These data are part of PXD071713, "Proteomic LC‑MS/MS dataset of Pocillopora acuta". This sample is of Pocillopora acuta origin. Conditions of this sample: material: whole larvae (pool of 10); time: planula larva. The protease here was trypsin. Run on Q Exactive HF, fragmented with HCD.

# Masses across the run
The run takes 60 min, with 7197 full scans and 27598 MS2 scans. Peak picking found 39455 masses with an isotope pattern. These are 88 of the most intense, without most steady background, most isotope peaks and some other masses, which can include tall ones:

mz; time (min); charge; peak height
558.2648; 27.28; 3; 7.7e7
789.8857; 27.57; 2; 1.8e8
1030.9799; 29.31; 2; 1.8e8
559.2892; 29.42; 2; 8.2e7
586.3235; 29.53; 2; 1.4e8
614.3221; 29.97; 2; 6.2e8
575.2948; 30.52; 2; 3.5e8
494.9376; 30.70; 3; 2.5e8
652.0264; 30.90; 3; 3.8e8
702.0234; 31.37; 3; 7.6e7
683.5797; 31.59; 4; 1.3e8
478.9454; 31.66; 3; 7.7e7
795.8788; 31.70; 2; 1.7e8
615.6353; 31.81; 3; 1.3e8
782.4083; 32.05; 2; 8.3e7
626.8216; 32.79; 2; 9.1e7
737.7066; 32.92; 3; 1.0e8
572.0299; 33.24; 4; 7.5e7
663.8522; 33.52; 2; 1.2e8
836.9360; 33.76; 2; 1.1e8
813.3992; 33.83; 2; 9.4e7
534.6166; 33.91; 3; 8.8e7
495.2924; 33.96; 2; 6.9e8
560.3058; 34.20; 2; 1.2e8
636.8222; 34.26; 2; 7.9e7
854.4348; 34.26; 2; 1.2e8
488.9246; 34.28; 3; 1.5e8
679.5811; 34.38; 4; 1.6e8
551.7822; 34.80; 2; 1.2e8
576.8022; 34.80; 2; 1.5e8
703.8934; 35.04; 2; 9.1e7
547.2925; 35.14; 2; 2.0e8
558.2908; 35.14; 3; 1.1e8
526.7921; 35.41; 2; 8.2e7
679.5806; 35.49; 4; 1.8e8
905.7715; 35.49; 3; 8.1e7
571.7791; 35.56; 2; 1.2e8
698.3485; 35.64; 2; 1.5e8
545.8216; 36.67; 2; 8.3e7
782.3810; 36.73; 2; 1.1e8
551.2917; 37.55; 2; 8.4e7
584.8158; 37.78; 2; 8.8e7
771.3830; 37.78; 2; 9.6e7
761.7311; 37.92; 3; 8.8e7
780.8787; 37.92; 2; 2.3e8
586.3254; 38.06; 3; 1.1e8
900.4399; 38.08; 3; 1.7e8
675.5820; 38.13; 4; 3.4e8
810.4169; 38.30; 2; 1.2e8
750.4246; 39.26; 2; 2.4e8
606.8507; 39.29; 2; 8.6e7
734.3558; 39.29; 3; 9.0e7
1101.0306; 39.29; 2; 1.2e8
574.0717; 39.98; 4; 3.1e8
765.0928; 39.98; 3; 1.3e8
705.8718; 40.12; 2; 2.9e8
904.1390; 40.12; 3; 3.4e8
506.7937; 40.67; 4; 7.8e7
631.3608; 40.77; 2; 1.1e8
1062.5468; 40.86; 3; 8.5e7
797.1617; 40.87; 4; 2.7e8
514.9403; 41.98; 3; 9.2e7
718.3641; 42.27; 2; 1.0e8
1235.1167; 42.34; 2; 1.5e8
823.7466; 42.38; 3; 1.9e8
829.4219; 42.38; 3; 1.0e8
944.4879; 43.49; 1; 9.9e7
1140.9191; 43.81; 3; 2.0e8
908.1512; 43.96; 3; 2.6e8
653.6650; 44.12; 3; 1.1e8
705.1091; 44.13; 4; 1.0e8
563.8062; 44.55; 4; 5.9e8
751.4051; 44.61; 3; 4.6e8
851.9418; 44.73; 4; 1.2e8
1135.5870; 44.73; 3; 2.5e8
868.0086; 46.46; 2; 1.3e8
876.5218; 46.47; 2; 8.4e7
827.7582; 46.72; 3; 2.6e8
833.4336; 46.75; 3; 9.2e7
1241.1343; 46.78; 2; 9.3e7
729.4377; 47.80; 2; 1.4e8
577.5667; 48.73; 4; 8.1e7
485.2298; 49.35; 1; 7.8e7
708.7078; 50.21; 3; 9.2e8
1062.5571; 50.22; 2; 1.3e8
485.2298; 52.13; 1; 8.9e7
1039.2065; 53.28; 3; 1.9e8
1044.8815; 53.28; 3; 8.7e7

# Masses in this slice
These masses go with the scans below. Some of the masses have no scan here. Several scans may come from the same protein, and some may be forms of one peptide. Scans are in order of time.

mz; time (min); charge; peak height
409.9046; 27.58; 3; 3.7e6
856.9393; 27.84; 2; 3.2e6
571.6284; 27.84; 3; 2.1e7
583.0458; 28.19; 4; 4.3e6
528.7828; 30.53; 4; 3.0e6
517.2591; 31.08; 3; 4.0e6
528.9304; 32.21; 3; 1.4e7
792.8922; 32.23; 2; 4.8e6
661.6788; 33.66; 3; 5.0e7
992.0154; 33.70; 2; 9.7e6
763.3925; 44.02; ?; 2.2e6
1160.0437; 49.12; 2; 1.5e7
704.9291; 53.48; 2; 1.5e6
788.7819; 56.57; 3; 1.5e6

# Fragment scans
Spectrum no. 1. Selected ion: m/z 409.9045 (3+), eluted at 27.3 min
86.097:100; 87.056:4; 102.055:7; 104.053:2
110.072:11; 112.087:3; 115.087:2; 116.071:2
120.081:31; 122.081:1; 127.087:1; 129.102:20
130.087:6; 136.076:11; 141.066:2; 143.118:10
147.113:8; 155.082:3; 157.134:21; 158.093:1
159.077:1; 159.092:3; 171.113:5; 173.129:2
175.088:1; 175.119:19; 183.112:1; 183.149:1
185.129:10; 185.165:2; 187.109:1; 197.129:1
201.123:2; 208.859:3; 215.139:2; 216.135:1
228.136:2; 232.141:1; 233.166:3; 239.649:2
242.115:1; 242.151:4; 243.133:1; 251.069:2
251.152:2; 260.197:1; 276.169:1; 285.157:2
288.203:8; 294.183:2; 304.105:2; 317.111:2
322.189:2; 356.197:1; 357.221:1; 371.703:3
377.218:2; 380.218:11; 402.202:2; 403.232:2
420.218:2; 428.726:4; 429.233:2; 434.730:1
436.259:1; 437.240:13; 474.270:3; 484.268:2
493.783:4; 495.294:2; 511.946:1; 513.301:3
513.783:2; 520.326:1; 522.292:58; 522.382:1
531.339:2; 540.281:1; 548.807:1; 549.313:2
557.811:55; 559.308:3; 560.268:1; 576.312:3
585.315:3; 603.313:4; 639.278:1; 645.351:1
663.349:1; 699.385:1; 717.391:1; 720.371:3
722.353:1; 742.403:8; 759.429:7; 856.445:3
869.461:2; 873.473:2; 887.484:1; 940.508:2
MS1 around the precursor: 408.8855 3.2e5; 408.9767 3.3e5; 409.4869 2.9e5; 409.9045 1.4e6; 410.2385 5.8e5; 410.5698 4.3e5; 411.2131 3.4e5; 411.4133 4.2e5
ID: LAGINPMSLRR (99%)
Protein: Lipoxygenase domain-containing protein (PMEA_00015756, A0AAU9X1T8, Pocillopora meandrina)
Annotated peaks: imm. L/I 86.097; y9 2+ 522.292; y10 2+ 557.811; a2 157.134; y1 175.119; y7 2+ 437.240; y6 2+ 380.218; internal-GI-CO 143.118; b2 185.129; y6-NH3 742.403; y6 759.429; internal-GI 171.113; imm. N 87.056; b3 242.151; y8 2+ 493.783; y7-NH3 2+ 428.726; y7-NH3 856.445; imm. R-NH3 112.087; y6-NH3 2+ 371.703; internal-PMSLR 585.315; internal-IN 228.136; internal-GIN 285.157; y7 873.473; internal-SL 201.123; internal-SL-CO 173.129; imm. M 104.053; y9-NH3 2+ 513.783; y4 531.339; y10-H2O 2+ 548.807; y5-NH3 645.351; y1-NH3 158.093; internal-SL-H2O 183.112

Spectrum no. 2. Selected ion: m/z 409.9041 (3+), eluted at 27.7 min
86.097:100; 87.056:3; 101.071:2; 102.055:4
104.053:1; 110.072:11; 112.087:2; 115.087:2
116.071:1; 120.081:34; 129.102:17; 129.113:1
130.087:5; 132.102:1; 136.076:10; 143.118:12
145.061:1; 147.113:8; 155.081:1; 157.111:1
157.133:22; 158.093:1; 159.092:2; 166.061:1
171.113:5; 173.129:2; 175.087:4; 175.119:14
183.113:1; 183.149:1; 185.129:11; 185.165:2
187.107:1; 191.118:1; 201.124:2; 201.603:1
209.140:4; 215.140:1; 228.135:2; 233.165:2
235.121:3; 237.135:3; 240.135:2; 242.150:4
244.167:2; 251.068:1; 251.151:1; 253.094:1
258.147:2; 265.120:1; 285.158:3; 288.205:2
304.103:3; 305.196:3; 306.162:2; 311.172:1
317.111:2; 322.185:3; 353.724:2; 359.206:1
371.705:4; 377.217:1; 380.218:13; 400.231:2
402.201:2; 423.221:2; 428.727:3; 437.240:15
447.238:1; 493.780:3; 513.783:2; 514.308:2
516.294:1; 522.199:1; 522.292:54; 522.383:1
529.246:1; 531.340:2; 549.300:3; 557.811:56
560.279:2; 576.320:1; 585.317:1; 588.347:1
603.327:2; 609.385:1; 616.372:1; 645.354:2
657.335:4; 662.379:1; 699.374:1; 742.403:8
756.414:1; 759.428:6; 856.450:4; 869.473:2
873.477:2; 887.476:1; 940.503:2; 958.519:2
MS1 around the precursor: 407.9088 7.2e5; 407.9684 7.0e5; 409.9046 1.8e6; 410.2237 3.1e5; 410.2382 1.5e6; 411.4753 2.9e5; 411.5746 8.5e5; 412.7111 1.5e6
Same precursor as scan 1 and at about the same time. The peaks in common include scan 1's y4, y6, y6 2+, y7, y7 2+, y8 2+, y9 2+ and y10 2+.
ID: LAGINPMSLRR (99%)
Protein: Lipoxygenase domain-containing protein (PMEA_00015756, A0AAU9X1T8, Pocillopora meandrina)
Annotated peaks: imm. L/I 86.097; y10 2+ 557.811; y9 2+ 522.292; a2 157.133; y7 2+ 437.240; y1 175.119; y6 2+ 380.218; internal-GI-CO 143.118; b2 185.129; y6-NH3 742.403; y6 759.428; internal-GI 171.113; b3 242.150; y7-NH3 856.450; y6-NH3 2+ 371.705; imm. N 87.056; y8 2+ 493.780; y7-NH3 2+ 428.727; internal-GIN 285.158; b6-NH3 549.300; imm. R-NH3 112.087; internal-SL 201.124; y4-NH3 514.308; internal-SL-CO 173.129; y9-NH3 2+ 513.783; y4 531.340; y7 873.477; y5-NH3 645.354; internal-IN 228.135; internal-SL-H2O 183.113; internal-PMSLR 585.317; imm. M 104.053; y1-NH3 158.093; y5 662.379; imm. R 129.113

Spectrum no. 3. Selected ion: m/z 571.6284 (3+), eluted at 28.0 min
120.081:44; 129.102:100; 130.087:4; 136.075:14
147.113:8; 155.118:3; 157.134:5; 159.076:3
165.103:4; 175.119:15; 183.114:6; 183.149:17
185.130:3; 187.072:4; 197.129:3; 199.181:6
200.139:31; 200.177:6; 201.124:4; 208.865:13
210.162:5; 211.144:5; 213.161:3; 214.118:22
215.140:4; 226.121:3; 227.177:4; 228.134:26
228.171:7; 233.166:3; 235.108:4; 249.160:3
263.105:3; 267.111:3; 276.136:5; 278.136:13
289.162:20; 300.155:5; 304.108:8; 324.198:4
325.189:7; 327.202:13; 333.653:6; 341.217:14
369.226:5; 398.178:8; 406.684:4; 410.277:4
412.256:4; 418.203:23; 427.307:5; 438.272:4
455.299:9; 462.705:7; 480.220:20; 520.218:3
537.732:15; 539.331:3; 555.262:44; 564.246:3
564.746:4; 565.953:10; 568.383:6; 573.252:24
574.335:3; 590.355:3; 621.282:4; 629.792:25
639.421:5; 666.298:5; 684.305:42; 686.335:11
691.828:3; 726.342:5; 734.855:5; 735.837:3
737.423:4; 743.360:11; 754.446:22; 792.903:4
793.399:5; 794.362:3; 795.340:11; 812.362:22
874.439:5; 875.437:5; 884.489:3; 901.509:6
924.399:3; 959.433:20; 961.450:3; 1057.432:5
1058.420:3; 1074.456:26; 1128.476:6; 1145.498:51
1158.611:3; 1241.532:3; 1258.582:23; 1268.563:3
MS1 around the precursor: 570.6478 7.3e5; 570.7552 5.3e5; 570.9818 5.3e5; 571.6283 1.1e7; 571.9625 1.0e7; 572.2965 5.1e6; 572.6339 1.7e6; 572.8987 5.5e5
ID: KVNLLADFQEHENR (99%)
Protein: MACPF domain-containing protein (PMEA_00025443, A0AAU9VUM5, Pocillopora meandrina)
Annotated peaks: y9 1145.498; y4 555.262; imm. F 120.081; y5 684.305; internal-NL-CO 200.139; internal-NL 228.134; y8 1074.456; y10 2+ 629.792; y9 2+ 573.252; y10 1258.582; y3 418.203; y6 812.362; b7 754.446; internal-VN 214.118; y7 2+ 480.220; y7 959.433; y2 289.162; y8 2+ 537.732; y1 175.119; internal-NLL 341.217; y4 2+ 278.136; internal-VNL 327.202; y12 2+ 743.360; y11 2+ 686.335; y6-NH3 795.340; p-NH3 3+ 565.953; b4 455.299; y6-NH3 2+ 398.178; b2 228.171; b3-NH3 325.189; y5-H2O 2+ 333.653; b8 901.509; a2 200.177; b5 568.383; y9-NH3 1128.476; internal-LL-CO 199.181; internal-FQ 276.136; b2-H2O 210.162; y8-NH3 1057.432; y5-H2O 666.298; internal-LA-CO 157.134; internal-LAD 300.155; b6 639.421; y12-NH3 2+ 734.855; b2-NH3 211.144; internal-DF-CO 235.108; b3-H2O 324.198; b7-NH3 737.423; y6 2+ 406.684; b4-NH3 438.272; internal-NLLA 412.256; internal-AD 187.072; y10-NH3 2+ 621.282; y9-NH3 2+ 564.746; internal-LL 227.177; internal-LA 185.130; y9-H2O 2+ 564.246; internal-EH 267.111; internal-AD-CO 159.076; b10 1158.611; b8-NH3 884.489; y6-H2O 794.362; internal-DF 263.105

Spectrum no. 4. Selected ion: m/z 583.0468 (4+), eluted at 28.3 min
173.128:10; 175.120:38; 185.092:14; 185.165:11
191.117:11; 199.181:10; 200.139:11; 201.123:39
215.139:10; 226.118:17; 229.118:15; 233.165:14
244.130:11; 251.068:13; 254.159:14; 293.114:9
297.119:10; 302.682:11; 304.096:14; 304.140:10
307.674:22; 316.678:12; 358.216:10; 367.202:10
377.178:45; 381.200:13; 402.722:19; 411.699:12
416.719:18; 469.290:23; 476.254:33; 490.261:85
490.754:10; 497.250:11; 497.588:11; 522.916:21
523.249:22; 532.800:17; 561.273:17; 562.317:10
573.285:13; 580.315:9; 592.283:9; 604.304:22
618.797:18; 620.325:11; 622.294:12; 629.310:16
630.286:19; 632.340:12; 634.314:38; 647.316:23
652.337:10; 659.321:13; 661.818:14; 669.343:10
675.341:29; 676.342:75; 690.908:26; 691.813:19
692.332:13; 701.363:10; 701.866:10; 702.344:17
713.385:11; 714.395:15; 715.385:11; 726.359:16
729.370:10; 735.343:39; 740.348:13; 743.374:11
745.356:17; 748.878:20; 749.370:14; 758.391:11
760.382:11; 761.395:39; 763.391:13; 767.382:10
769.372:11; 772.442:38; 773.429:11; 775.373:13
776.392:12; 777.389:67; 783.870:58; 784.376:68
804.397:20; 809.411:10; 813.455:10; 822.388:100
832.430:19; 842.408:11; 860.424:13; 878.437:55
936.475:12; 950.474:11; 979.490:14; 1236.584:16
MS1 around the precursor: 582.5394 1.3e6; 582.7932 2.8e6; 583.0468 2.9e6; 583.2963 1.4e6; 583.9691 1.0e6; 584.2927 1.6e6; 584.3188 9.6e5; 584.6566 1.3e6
ID: RPSKYEAFIDDKTTWISDR as its M+1 isotope (99%)
Protein: Lipoxygenase domain-containing protein (PMEA_00015756, A0AAU9X1T8, Pocillopora meandrina)
Annotated peaks: y4 490.261; y5 676.342; y13 2+ 784.376; y6 777.389; y7 878.437; y3 377.178; b6 761.395; internal-IS 201.123; y1 175.120; y11 2+ 675.341; b4 469.290; b10 2+ 604.304; b5-H2O 2+ 307.674; y12 2+ 748.878; b7 832.430; b7 2+ 416.719; y10 2+ 618.797; y9 2+ 561.273; y10 1236.584; internal-ID 229.118; internal-PS 185.092; b11 2+ 661.818; b8 979.490; b2 254.159; y17 3+ 692.332; y7-H2O 860.424; y5-NH3 659.321; b6 2+ 381.200; y12-NH3 2+ 740.348; y13-H2O 2+ 775.373; b5 632.340; b13 2+ 776.392; b5 2+ 316.678; b6-H2O 743.374; internal-DK 244.130; b13-H2O 2+ 767.382; internal-IS-CO 173.128; internal-YE 293.114

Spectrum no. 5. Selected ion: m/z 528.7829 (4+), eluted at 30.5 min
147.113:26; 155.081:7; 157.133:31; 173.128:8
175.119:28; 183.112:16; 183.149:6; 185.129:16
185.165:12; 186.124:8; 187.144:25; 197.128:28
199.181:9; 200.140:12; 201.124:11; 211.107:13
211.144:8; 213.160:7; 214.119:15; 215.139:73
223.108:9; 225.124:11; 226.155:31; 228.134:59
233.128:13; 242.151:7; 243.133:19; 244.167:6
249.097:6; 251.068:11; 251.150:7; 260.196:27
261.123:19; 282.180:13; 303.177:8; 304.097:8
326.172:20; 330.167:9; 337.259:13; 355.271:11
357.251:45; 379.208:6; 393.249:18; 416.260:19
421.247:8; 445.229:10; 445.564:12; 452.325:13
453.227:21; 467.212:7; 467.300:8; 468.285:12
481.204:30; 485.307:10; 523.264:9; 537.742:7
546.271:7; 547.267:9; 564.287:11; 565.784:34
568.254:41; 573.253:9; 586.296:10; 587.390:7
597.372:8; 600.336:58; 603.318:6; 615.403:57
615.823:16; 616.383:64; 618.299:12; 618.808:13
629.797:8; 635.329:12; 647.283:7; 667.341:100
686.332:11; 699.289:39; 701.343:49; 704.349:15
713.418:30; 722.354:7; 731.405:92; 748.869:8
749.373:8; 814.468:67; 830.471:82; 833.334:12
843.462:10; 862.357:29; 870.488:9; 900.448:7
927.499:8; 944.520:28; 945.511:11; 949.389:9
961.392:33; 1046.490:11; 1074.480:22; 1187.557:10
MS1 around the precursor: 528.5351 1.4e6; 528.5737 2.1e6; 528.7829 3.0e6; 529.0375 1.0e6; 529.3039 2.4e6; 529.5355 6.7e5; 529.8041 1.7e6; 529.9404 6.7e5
ID: KLLPYYPYRDDGEQILK as its M+1 isotope (50%)
Protein: a variant or close relative of Lipoxygenase domain-containing protein (PMEA_00015756, A0AAU9X1T8, Pocillopora meandrina), if the peptide is right
Annotated peaks: y11 2+ 667.341; y2 260.196; y1 147.113; y3 2+ 187.144; b11-NH3 2+ 704.349; y10 2+ 618.808; b4 452.325; b3-H2O 337.259; y11 3+ 13C 445.564; b3 355.271; y14 3+ 586.296; y11 3+ 445.229; b5-H2O 597.372; y12 2+ 13C 749.373; y12 2+ 748.869

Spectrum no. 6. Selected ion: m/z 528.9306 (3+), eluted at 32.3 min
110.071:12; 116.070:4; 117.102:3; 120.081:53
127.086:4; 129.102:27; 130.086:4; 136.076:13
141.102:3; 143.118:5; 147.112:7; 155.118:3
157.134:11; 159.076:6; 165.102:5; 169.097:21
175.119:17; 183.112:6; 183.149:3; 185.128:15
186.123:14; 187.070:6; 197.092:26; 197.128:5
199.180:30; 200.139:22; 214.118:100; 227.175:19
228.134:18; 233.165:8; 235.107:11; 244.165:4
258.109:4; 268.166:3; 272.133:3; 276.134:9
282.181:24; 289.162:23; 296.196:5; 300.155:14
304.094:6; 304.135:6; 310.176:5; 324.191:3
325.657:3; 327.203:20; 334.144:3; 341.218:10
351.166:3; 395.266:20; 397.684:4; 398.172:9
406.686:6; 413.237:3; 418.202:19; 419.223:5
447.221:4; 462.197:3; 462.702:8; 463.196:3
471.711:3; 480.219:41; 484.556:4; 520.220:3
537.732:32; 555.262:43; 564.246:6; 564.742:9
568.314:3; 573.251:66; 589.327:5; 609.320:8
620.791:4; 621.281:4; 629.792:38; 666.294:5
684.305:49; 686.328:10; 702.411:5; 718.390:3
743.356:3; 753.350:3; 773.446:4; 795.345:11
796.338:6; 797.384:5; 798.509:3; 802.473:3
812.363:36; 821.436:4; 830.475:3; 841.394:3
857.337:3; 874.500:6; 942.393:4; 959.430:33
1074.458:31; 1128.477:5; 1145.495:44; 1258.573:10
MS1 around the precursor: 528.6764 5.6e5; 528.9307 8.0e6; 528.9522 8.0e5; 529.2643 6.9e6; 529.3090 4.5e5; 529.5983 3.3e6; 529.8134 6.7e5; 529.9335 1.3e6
Relative to scan 3, this peptide measures about 128.09 Da lighter. The peaks in common include that scan's y7 2+, y8, y8 2+, y9, y9 2+, y10, y10 2+ and y12 2+. Moved by the same mass: that scan's b4 to 327.203 (b3 here).
ID: VNLLADFQEHENR (99%)
Protein: MACPF domain-containing protein (PMEA_00025443, A0AAU9VUM5, Pocillopora meandrina)
Annotated peaks: b2 214.118; y9 2+ 573.251; imm. F 120.081; y5 684.305; y9 1145.495; y4 555.262; y7 2+ 480.219; y10 2+ 629.792; y6 812.363; y7 959.430; y8 2+ 537.732; y8 1074.458; internal-LL-CO 199.180; b2-NH3 197.092; y2 289.162; internal-NL-CO 200.139; b3 327.203; internal-LL 227.175; y3 418.202; internal-NL 228.134; y1 175.119; internal-LA 185.128; internal-LAD 300.155; a2 186.123; imm. H 110.071; internal-LA-CO 157.134; y10 1258.573; internal-NLL 341.218; internal-FQ 276.134; y6-NH3 2+ 398.172; y9-NH3 2+ 564.742; b6-NH3 609.320; y6 2+ 406.686; internal-AD 187.070; y9-H2O 2+ 564.246; internal-AD-CO 159.076; y9-NH3 1128.477; y5-H2O 666.294; b3-NH3 310.176; y6-H2O 2+ 397.684; internal-LADF 447.221; y10-NH3 2+ 621.281; internal-QE 258.109; y10-H2O 2+ 620.791; y2-NH3 272.133; y12 2+ 743.356; internal-ADFQ 462.197; internal-LLAD 413.237; y7-NH3 2+ 471.711; y5-NH3 2+ 334.144

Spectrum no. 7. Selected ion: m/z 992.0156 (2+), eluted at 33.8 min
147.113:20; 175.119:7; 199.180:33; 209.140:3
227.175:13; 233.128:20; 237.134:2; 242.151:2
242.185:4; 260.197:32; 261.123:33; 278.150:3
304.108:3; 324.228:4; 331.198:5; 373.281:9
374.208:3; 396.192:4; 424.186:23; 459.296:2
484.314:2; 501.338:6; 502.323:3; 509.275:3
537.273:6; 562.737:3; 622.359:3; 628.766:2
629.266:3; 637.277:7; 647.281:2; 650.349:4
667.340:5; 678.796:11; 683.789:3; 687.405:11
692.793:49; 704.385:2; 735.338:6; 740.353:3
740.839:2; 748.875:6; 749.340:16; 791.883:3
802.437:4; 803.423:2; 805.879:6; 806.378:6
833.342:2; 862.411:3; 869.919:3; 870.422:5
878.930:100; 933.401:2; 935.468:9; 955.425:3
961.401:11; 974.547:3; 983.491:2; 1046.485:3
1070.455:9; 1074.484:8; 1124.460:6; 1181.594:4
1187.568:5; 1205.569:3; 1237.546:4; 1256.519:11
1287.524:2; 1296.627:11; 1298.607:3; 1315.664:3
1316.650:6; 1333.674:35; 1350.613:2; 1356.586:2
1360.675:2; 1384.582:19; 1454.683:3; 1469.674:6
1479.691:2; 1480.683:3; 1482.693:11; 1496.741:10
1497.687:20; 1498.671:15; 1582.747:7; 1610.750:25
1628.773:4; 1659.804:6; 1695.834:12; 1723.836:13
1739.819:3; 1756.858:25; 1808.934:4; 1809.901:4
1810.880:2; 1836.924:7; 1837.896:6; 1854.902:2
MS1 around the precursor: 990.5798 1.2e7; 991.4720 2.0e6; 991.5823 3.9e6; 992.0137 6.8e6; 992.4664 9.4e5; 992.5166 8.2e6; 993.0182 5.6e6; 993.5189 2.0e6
ID: LLPYYPYRDDGEQILK (99%)
Protein: a variant or close relative of Lipoxygenase domain-containing protein (PMEA_00015756, A0AAU9X1T8, Pocillopora meandrina)
Annotated peaks: y14 2+ 878.930; y11 1333.674; internal-PY 261.123; a2 199.180; y2 260.197; y14 1756.858; b13 1610.750; internal-PYY 424.186; y1 147.113; internal-PY-CO 233.128; b14 1723.836; b2 227.175; a14 1695.834; b10 1296.627; y6 687.405; b12 1482.693; y12 1496.741; y3 373.281; y15 2+ 935.468; b15 1836.924; a13 1582.747; y13 1659.804; y4 501.338; b13 2+ 13C 806.378; y11-NH3 1316.650; internal-LPYY 537.273; b13 2+ 805.879; y12 2+ 748.875; y14-NH3 2+ 870.422; y11 2+ 667.340; y2-H2O 242.185; b9 1181.594; y7 802.437; b3 324.228; b5 650.349; y11-H2O 1315.664; y14-H2O 2+ 869.919; y12-NH3 2+ 740.353; b14 2+ 862.411; internal-LPY 374.208; y14-NH3 1739.819; a5 622.359; p-NH3 2+ 983.491; internal-QI 242.151; y4-NH3 484.314; internal-PYRDD 647.281

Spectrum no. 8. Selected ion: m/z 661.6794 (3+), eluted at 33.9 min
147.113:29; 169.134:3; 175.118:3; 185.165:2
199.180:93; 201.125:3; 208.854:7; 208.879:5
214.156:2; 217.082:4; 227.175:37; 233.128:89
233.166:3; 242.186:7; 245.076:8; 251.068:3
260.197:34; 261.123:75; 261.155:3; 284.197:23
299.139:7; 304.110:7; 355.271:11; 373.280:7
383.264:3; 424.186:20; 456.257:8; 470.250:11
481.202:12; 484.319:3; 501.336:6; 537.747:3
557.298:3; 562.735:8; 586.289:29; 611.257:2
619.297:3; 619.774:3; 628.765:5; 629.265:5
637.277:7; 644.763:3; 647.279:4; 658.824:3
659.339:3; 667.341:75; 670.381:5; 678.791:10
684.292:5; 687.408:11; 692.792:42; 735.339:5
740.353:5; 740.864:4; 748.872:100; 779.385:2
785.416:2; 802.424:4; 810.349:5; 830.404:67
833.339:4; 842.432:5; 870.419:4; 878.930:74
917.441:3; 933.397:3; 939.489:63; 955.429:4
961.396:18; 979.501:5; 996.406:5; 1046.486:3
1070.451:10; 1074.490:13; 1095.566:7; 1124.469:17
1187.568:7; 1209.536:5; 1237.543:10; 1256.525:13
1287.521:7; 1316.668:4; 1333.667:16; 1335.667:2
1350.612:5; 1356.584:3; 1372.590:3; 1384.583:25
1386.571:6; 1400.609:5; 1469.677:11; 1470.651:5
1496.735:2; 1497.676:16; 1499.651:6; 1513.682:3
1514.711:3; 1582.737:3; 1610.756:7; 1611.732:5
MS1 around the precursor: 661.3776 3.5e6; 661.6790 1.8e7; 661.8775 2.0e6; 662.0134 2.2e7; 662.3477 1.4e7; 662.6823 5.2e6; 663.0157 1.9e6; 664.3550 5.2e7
The same neutral mass as scan 7, at another charge and at about the same time. Recurring here: that scan's y4, y6, y7, y11, y11 2+, y12, y12 2+ and y14 2+.
ID: LLPYYPYRDDGEQILK (99%)
Protein: a variant or close relative of Lipoxygenase domain-containing protein (PMEA_00015756, A0AAU9X1T8, Pocillopora meandrina)
Annotated peaks: y12 2+ 748.872; a2 199.180; internal-PY-CO 233.128; y11 2+ 667.341; internal-PY 261.123; y14 2+ 878.930; y13 2+ 830.404; b2 227.175; y2 260.197; y1 147.113; y14 3+ 586.289; internal-PYY 424.186; y11 1333.667; y3-H2O 355.271; y6 687.408; y3 373.280; b13 1610.756; y2-H2O 242.186; y4 501.336; y12-NH3 2+ 740.353; y6-NH3 670.381; y7 802.424; internal-PYRDD 647.279; y14-NH3 2+ 870.419; y11-NH3 2+ 658.824; y12 1496.735

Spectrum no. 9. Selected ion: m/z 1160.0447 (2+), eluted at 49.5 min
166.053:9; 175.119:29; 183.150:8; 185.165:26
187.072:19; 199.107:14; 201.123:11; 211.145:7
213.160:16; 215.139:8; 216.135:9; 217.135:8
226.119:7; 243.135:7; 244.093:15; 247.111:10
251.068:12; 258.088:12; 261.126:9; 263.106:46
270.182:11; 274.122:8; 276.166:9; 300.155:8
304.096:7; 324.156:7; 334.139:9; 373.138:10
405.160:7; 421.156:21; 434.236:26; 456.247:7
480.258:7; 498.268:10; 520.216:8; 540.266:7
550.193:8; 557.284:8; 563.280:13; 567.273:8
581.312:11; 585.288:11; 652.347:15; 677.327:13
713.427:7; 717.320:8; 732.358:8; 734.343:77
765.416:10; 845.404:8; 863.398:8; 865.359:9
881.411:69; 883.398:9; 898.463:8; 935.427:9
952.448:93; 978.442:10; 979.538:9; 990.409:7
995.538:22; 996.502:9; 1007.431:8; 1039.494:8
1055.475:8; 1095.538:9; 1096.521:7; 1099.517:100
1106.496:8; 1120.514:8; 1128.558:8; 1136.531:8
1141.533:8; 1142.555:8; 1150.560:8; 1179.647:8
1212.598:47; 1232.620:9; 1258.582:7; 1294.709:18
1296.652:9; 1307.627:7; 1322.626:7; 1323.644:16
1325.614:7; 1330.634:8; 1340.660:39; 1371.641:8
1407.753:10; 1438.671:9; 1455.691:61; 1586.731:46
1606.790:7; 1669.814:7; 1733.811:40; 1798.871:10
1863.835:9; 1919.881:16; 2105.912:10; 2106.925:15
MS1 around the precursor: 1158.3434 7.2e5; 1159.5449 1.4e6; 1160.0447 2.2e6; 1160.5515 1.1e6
ID: LVGEGEFMDQLFAFGNEGTTR as its M+1 isotope (90%)
Protein: Lipoxygenase domain-containing protein (PMEA_00015756, A0AAU9X1T8, Pocillopora meandrina)
Annotated peaks: y10 1099.517; y9 952.448; y7 734.343; y8 881.411; y13 1455.691; y11 1212.598; y14 1586.731; y15 1733.811; y12 1340.660; y1 175.119; y4 434.236; a2 185.165; internal-GE 187.072; y12-NH3 1323.644; y17 1919.881; b2 213.160; y19 13C 2106.925; internal-DQ 244.093; y6 677.327; y5 563.280; b6 585.288; b3 270.182; y19 2105.912; internal-GEGE 373.138; internal-GEF 334.139; y2 276.166; y13-NH3 1438.671; y9-NH3 935.427; b8 863.398; y7-NH3 717.320; b6-H2O 567.273; b7 732.358; b5 456.247

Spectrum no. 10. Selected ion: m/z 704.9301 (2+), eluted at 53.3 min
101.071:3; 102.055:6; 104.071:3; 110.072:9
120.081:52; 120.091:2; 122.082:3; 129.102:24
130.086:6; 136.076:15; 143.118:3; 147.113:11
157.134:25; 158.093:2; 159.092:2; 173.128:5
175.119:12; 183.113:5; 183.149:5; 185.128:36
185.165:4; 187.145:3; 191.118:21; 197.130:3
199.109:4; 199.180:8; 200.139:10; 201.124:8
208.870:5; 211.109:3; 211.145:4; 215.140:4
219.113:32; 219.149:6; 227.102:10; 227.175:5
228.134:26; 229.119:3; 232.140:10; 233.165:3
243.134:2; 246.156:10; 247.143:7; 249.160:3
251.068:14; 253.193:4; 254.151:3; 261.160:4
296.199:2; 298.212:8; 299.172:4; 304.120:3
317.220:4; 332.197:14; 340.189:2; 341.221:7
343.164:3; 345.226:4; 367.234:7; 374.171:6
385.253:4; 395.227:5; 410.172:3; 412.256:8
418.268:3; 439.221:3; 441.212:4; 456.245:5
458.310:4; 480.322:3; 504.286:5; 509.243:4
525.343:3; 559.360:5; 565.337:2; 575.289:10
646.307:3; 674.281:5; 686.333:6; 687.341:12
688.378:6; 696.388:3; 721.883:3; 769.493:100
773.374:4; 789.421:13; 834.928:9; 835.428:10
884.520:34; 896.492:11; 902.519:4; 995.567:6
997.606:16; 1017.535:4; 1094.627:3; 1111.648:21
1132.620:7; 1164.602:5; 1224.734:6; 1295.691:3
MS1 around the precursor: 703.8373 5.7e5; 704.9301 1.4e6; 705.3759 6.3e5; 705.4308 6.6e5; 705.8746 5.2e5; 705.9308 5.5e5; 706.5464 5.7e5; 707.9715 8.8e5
ID: ALLNLDPLTLIGR (99%)
Protein: Lipoxygenase domain-containing protein (PMEA_00015756, A0AAU9X1T8, Pocillopora meandrina)
Annotated peaks: y7 769.493; b2 185.128; y8 884.520; a2 157.134; y10 1111.648; y9 997.606; y1 175.119; y2 232.140; b4 412.256; b3 298.212; internal-LLN 341.221; y11 1224.734; internal-LNLD 456.245; b4-NH3 395.227; y5 559.360; y4 458.310; y3 345.226; y7 2+ 385.253; b5 525.343; internal-NLD 343.164; y10-NH3 1094.627; y1-NH3 158.093

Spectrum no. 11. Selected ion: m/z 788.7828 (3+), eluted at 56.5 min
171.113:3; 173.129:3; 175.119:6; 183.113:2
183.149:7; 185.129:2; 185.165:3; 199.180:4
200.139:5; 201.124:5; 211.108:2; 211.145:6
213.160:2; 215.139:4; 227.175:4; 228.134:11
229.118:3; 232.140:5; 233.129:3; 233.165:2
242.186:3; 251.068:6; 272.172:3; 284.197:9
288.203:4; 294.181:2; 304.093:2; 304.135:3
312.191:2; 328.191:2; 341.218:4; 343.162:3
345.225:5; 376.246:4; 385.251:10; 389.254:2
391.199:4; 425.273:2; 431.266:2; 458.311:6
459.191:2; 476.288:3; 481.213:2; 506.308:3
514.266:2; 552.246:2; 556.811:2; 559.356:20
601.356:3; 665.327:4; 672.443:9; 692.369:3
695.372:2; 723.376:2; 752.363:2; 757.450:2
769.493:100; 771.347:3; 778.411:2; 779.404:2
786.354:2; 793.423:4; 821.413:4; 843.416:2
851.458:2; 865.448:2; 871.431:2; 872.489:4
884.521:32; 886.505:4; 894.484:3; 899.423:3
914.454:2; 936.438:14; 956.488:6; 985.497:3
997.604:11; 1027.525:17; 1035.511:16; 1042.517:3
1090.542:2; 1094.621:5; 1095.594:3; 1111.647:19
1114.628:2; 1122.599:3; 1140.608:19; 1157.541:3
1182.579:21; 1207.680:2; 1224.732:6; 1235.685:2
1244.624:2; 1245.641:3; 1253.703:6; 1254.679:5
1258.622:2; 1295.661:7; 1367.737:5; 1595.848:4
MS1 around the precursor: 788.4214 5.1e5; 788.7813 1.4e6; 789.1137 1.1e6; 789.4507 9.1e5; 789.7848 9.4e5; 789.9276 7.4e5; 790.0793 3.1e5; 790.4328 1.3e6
Compared with scan 10, the neutral mass is about 955.48 Da heavier. Shared peaks include that scan's y4, y5, y7, y7 2+, y8, y9, y10 and y11. Shifted by that mass: that scan's b2 to 1140.608 (b10 here), b3 to 1253.703 (b11 here), b4 to 1367.737 (b12 here).
ID: LKFSPYGYALLNLDPLTLIGR (99%)
Protein: Lipoxygenase domain-containing protein (PMEA_00015756, A0AAU9X1T8, Pocillopora meandrina)
Annotated peaks: y7 769.493; y8 884.521; y5 559.356; y10 1111.647; b10 1140.608; b9 1027.525; internal-LN 228.134; y9 997.604; y7 2+ 385.251; internal-LIG 284.197; y6 672.443; internal-PL-CO 183.149; y1 175.119; b8 956.488; y11 1224.732; internal-PL 211.145; y4 458.311; b11 1253.703; y2 232.140; b12 1367.737; y3 345.225; internal-LD-CO 201.124; y10-NH3 1094.621; internal-LN-CO 200.139; internal-LL-CO 199.180; internal-LT 215.139; y7-H2O 2+ 376.246; b14 1595.848; internal-LL 227.175; internal-PYGYAL 665.327; b7 793.423; internal-LLN 341.218; b2 242.186; internal-IG 171.113; b10-H2O 1122.599; internal-NLD 343.162; b4 476.288; internal-LD 229.118; b16-H2O 2+ 894.484; internal-PYGYA 552.246; internal-AL 185.129; b11-H2O 1235.685; internal-PLT-H2O 294.181; internal-PLT 312.191; internal-PLTL 425.273; b3 389.254; b9 2+ 514.266

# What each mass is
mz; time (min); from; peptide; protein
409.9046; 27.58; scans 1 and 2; LAGINPMSLRR; Lipoxygenase domain-containing protein (A0AAU9X1T8)
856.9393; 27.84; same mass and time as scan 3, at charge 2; KVNLLADFQEHENR; MACPF domain-containing protein (A0AAU9VUM5)
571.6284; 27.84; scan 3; KVNLLADFQEHENR; MACPF domain-containing protein (A0AAU9VUM5)
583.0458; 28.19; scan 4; RPSKYEAFIDDKTTWISDR as its M+1 isotope; Lipoxygenase domain-containing protein (A0AAU9X1T8)
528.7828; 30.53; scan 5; KLLPYYPYRDDGEQILK as its M+1 isotope (uncertain); a variant or close relative of Lipoxygenase domain-containing protein (A0AAU9X1T8), if the peptide is right
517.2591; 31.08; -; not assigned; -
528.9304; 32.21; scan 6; VNLLADFQEHENR; MACPF domain-containing protein (A0AAU9VUM5)
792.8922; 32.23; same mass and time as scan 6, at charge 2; VNLLADFQEHENR; MACPF domain-containing protein (A0AAU9VUM5)
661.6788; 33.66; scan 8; LLPYYPYRDDGEQILK; a variant or close relative of Lipoxygenase domain-containing protein (A0AAU9X1T8)
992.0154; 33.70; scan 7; LLPYYPYRDDGEQILK; a variant or close relative of Lipoxygenase domain-containing protein (A0AAU9X1T8)
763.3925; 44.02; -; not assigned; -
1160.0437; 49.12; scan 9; LVGEGEFMDQLFAFGNEGTTR as its M+1 isotope; Lipoxygenase domain-containing protein (A0AAU9X1T8)
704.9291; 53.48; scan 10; ALLNLDPLTLIGR; Lipoxygenase domain-containing protein (A0AAU9X1T8)
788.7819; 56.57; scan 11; LKFSPYGYALLNLDPLTLIGR; Lipoxygenase domain-containing protein (A0AAU9X1T8)

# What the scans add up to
- Scans 1, 2, 4, 7, 8, 9, 10 and 11: 6 peptides of Lipoxygenase domain-containing protein (PMEA_00015756, A0AAU9X1T8, Pocillopora meandrina) or of its close relatives. Scan 5 may belong here too.
- Scans 3 and 6: 2 peptides of MACPF domain-containing protein (PMEA_00025443, A0AAU9VUM5, Pocillopora meandrina). These scans cover residues 37-50 of its 470 residues.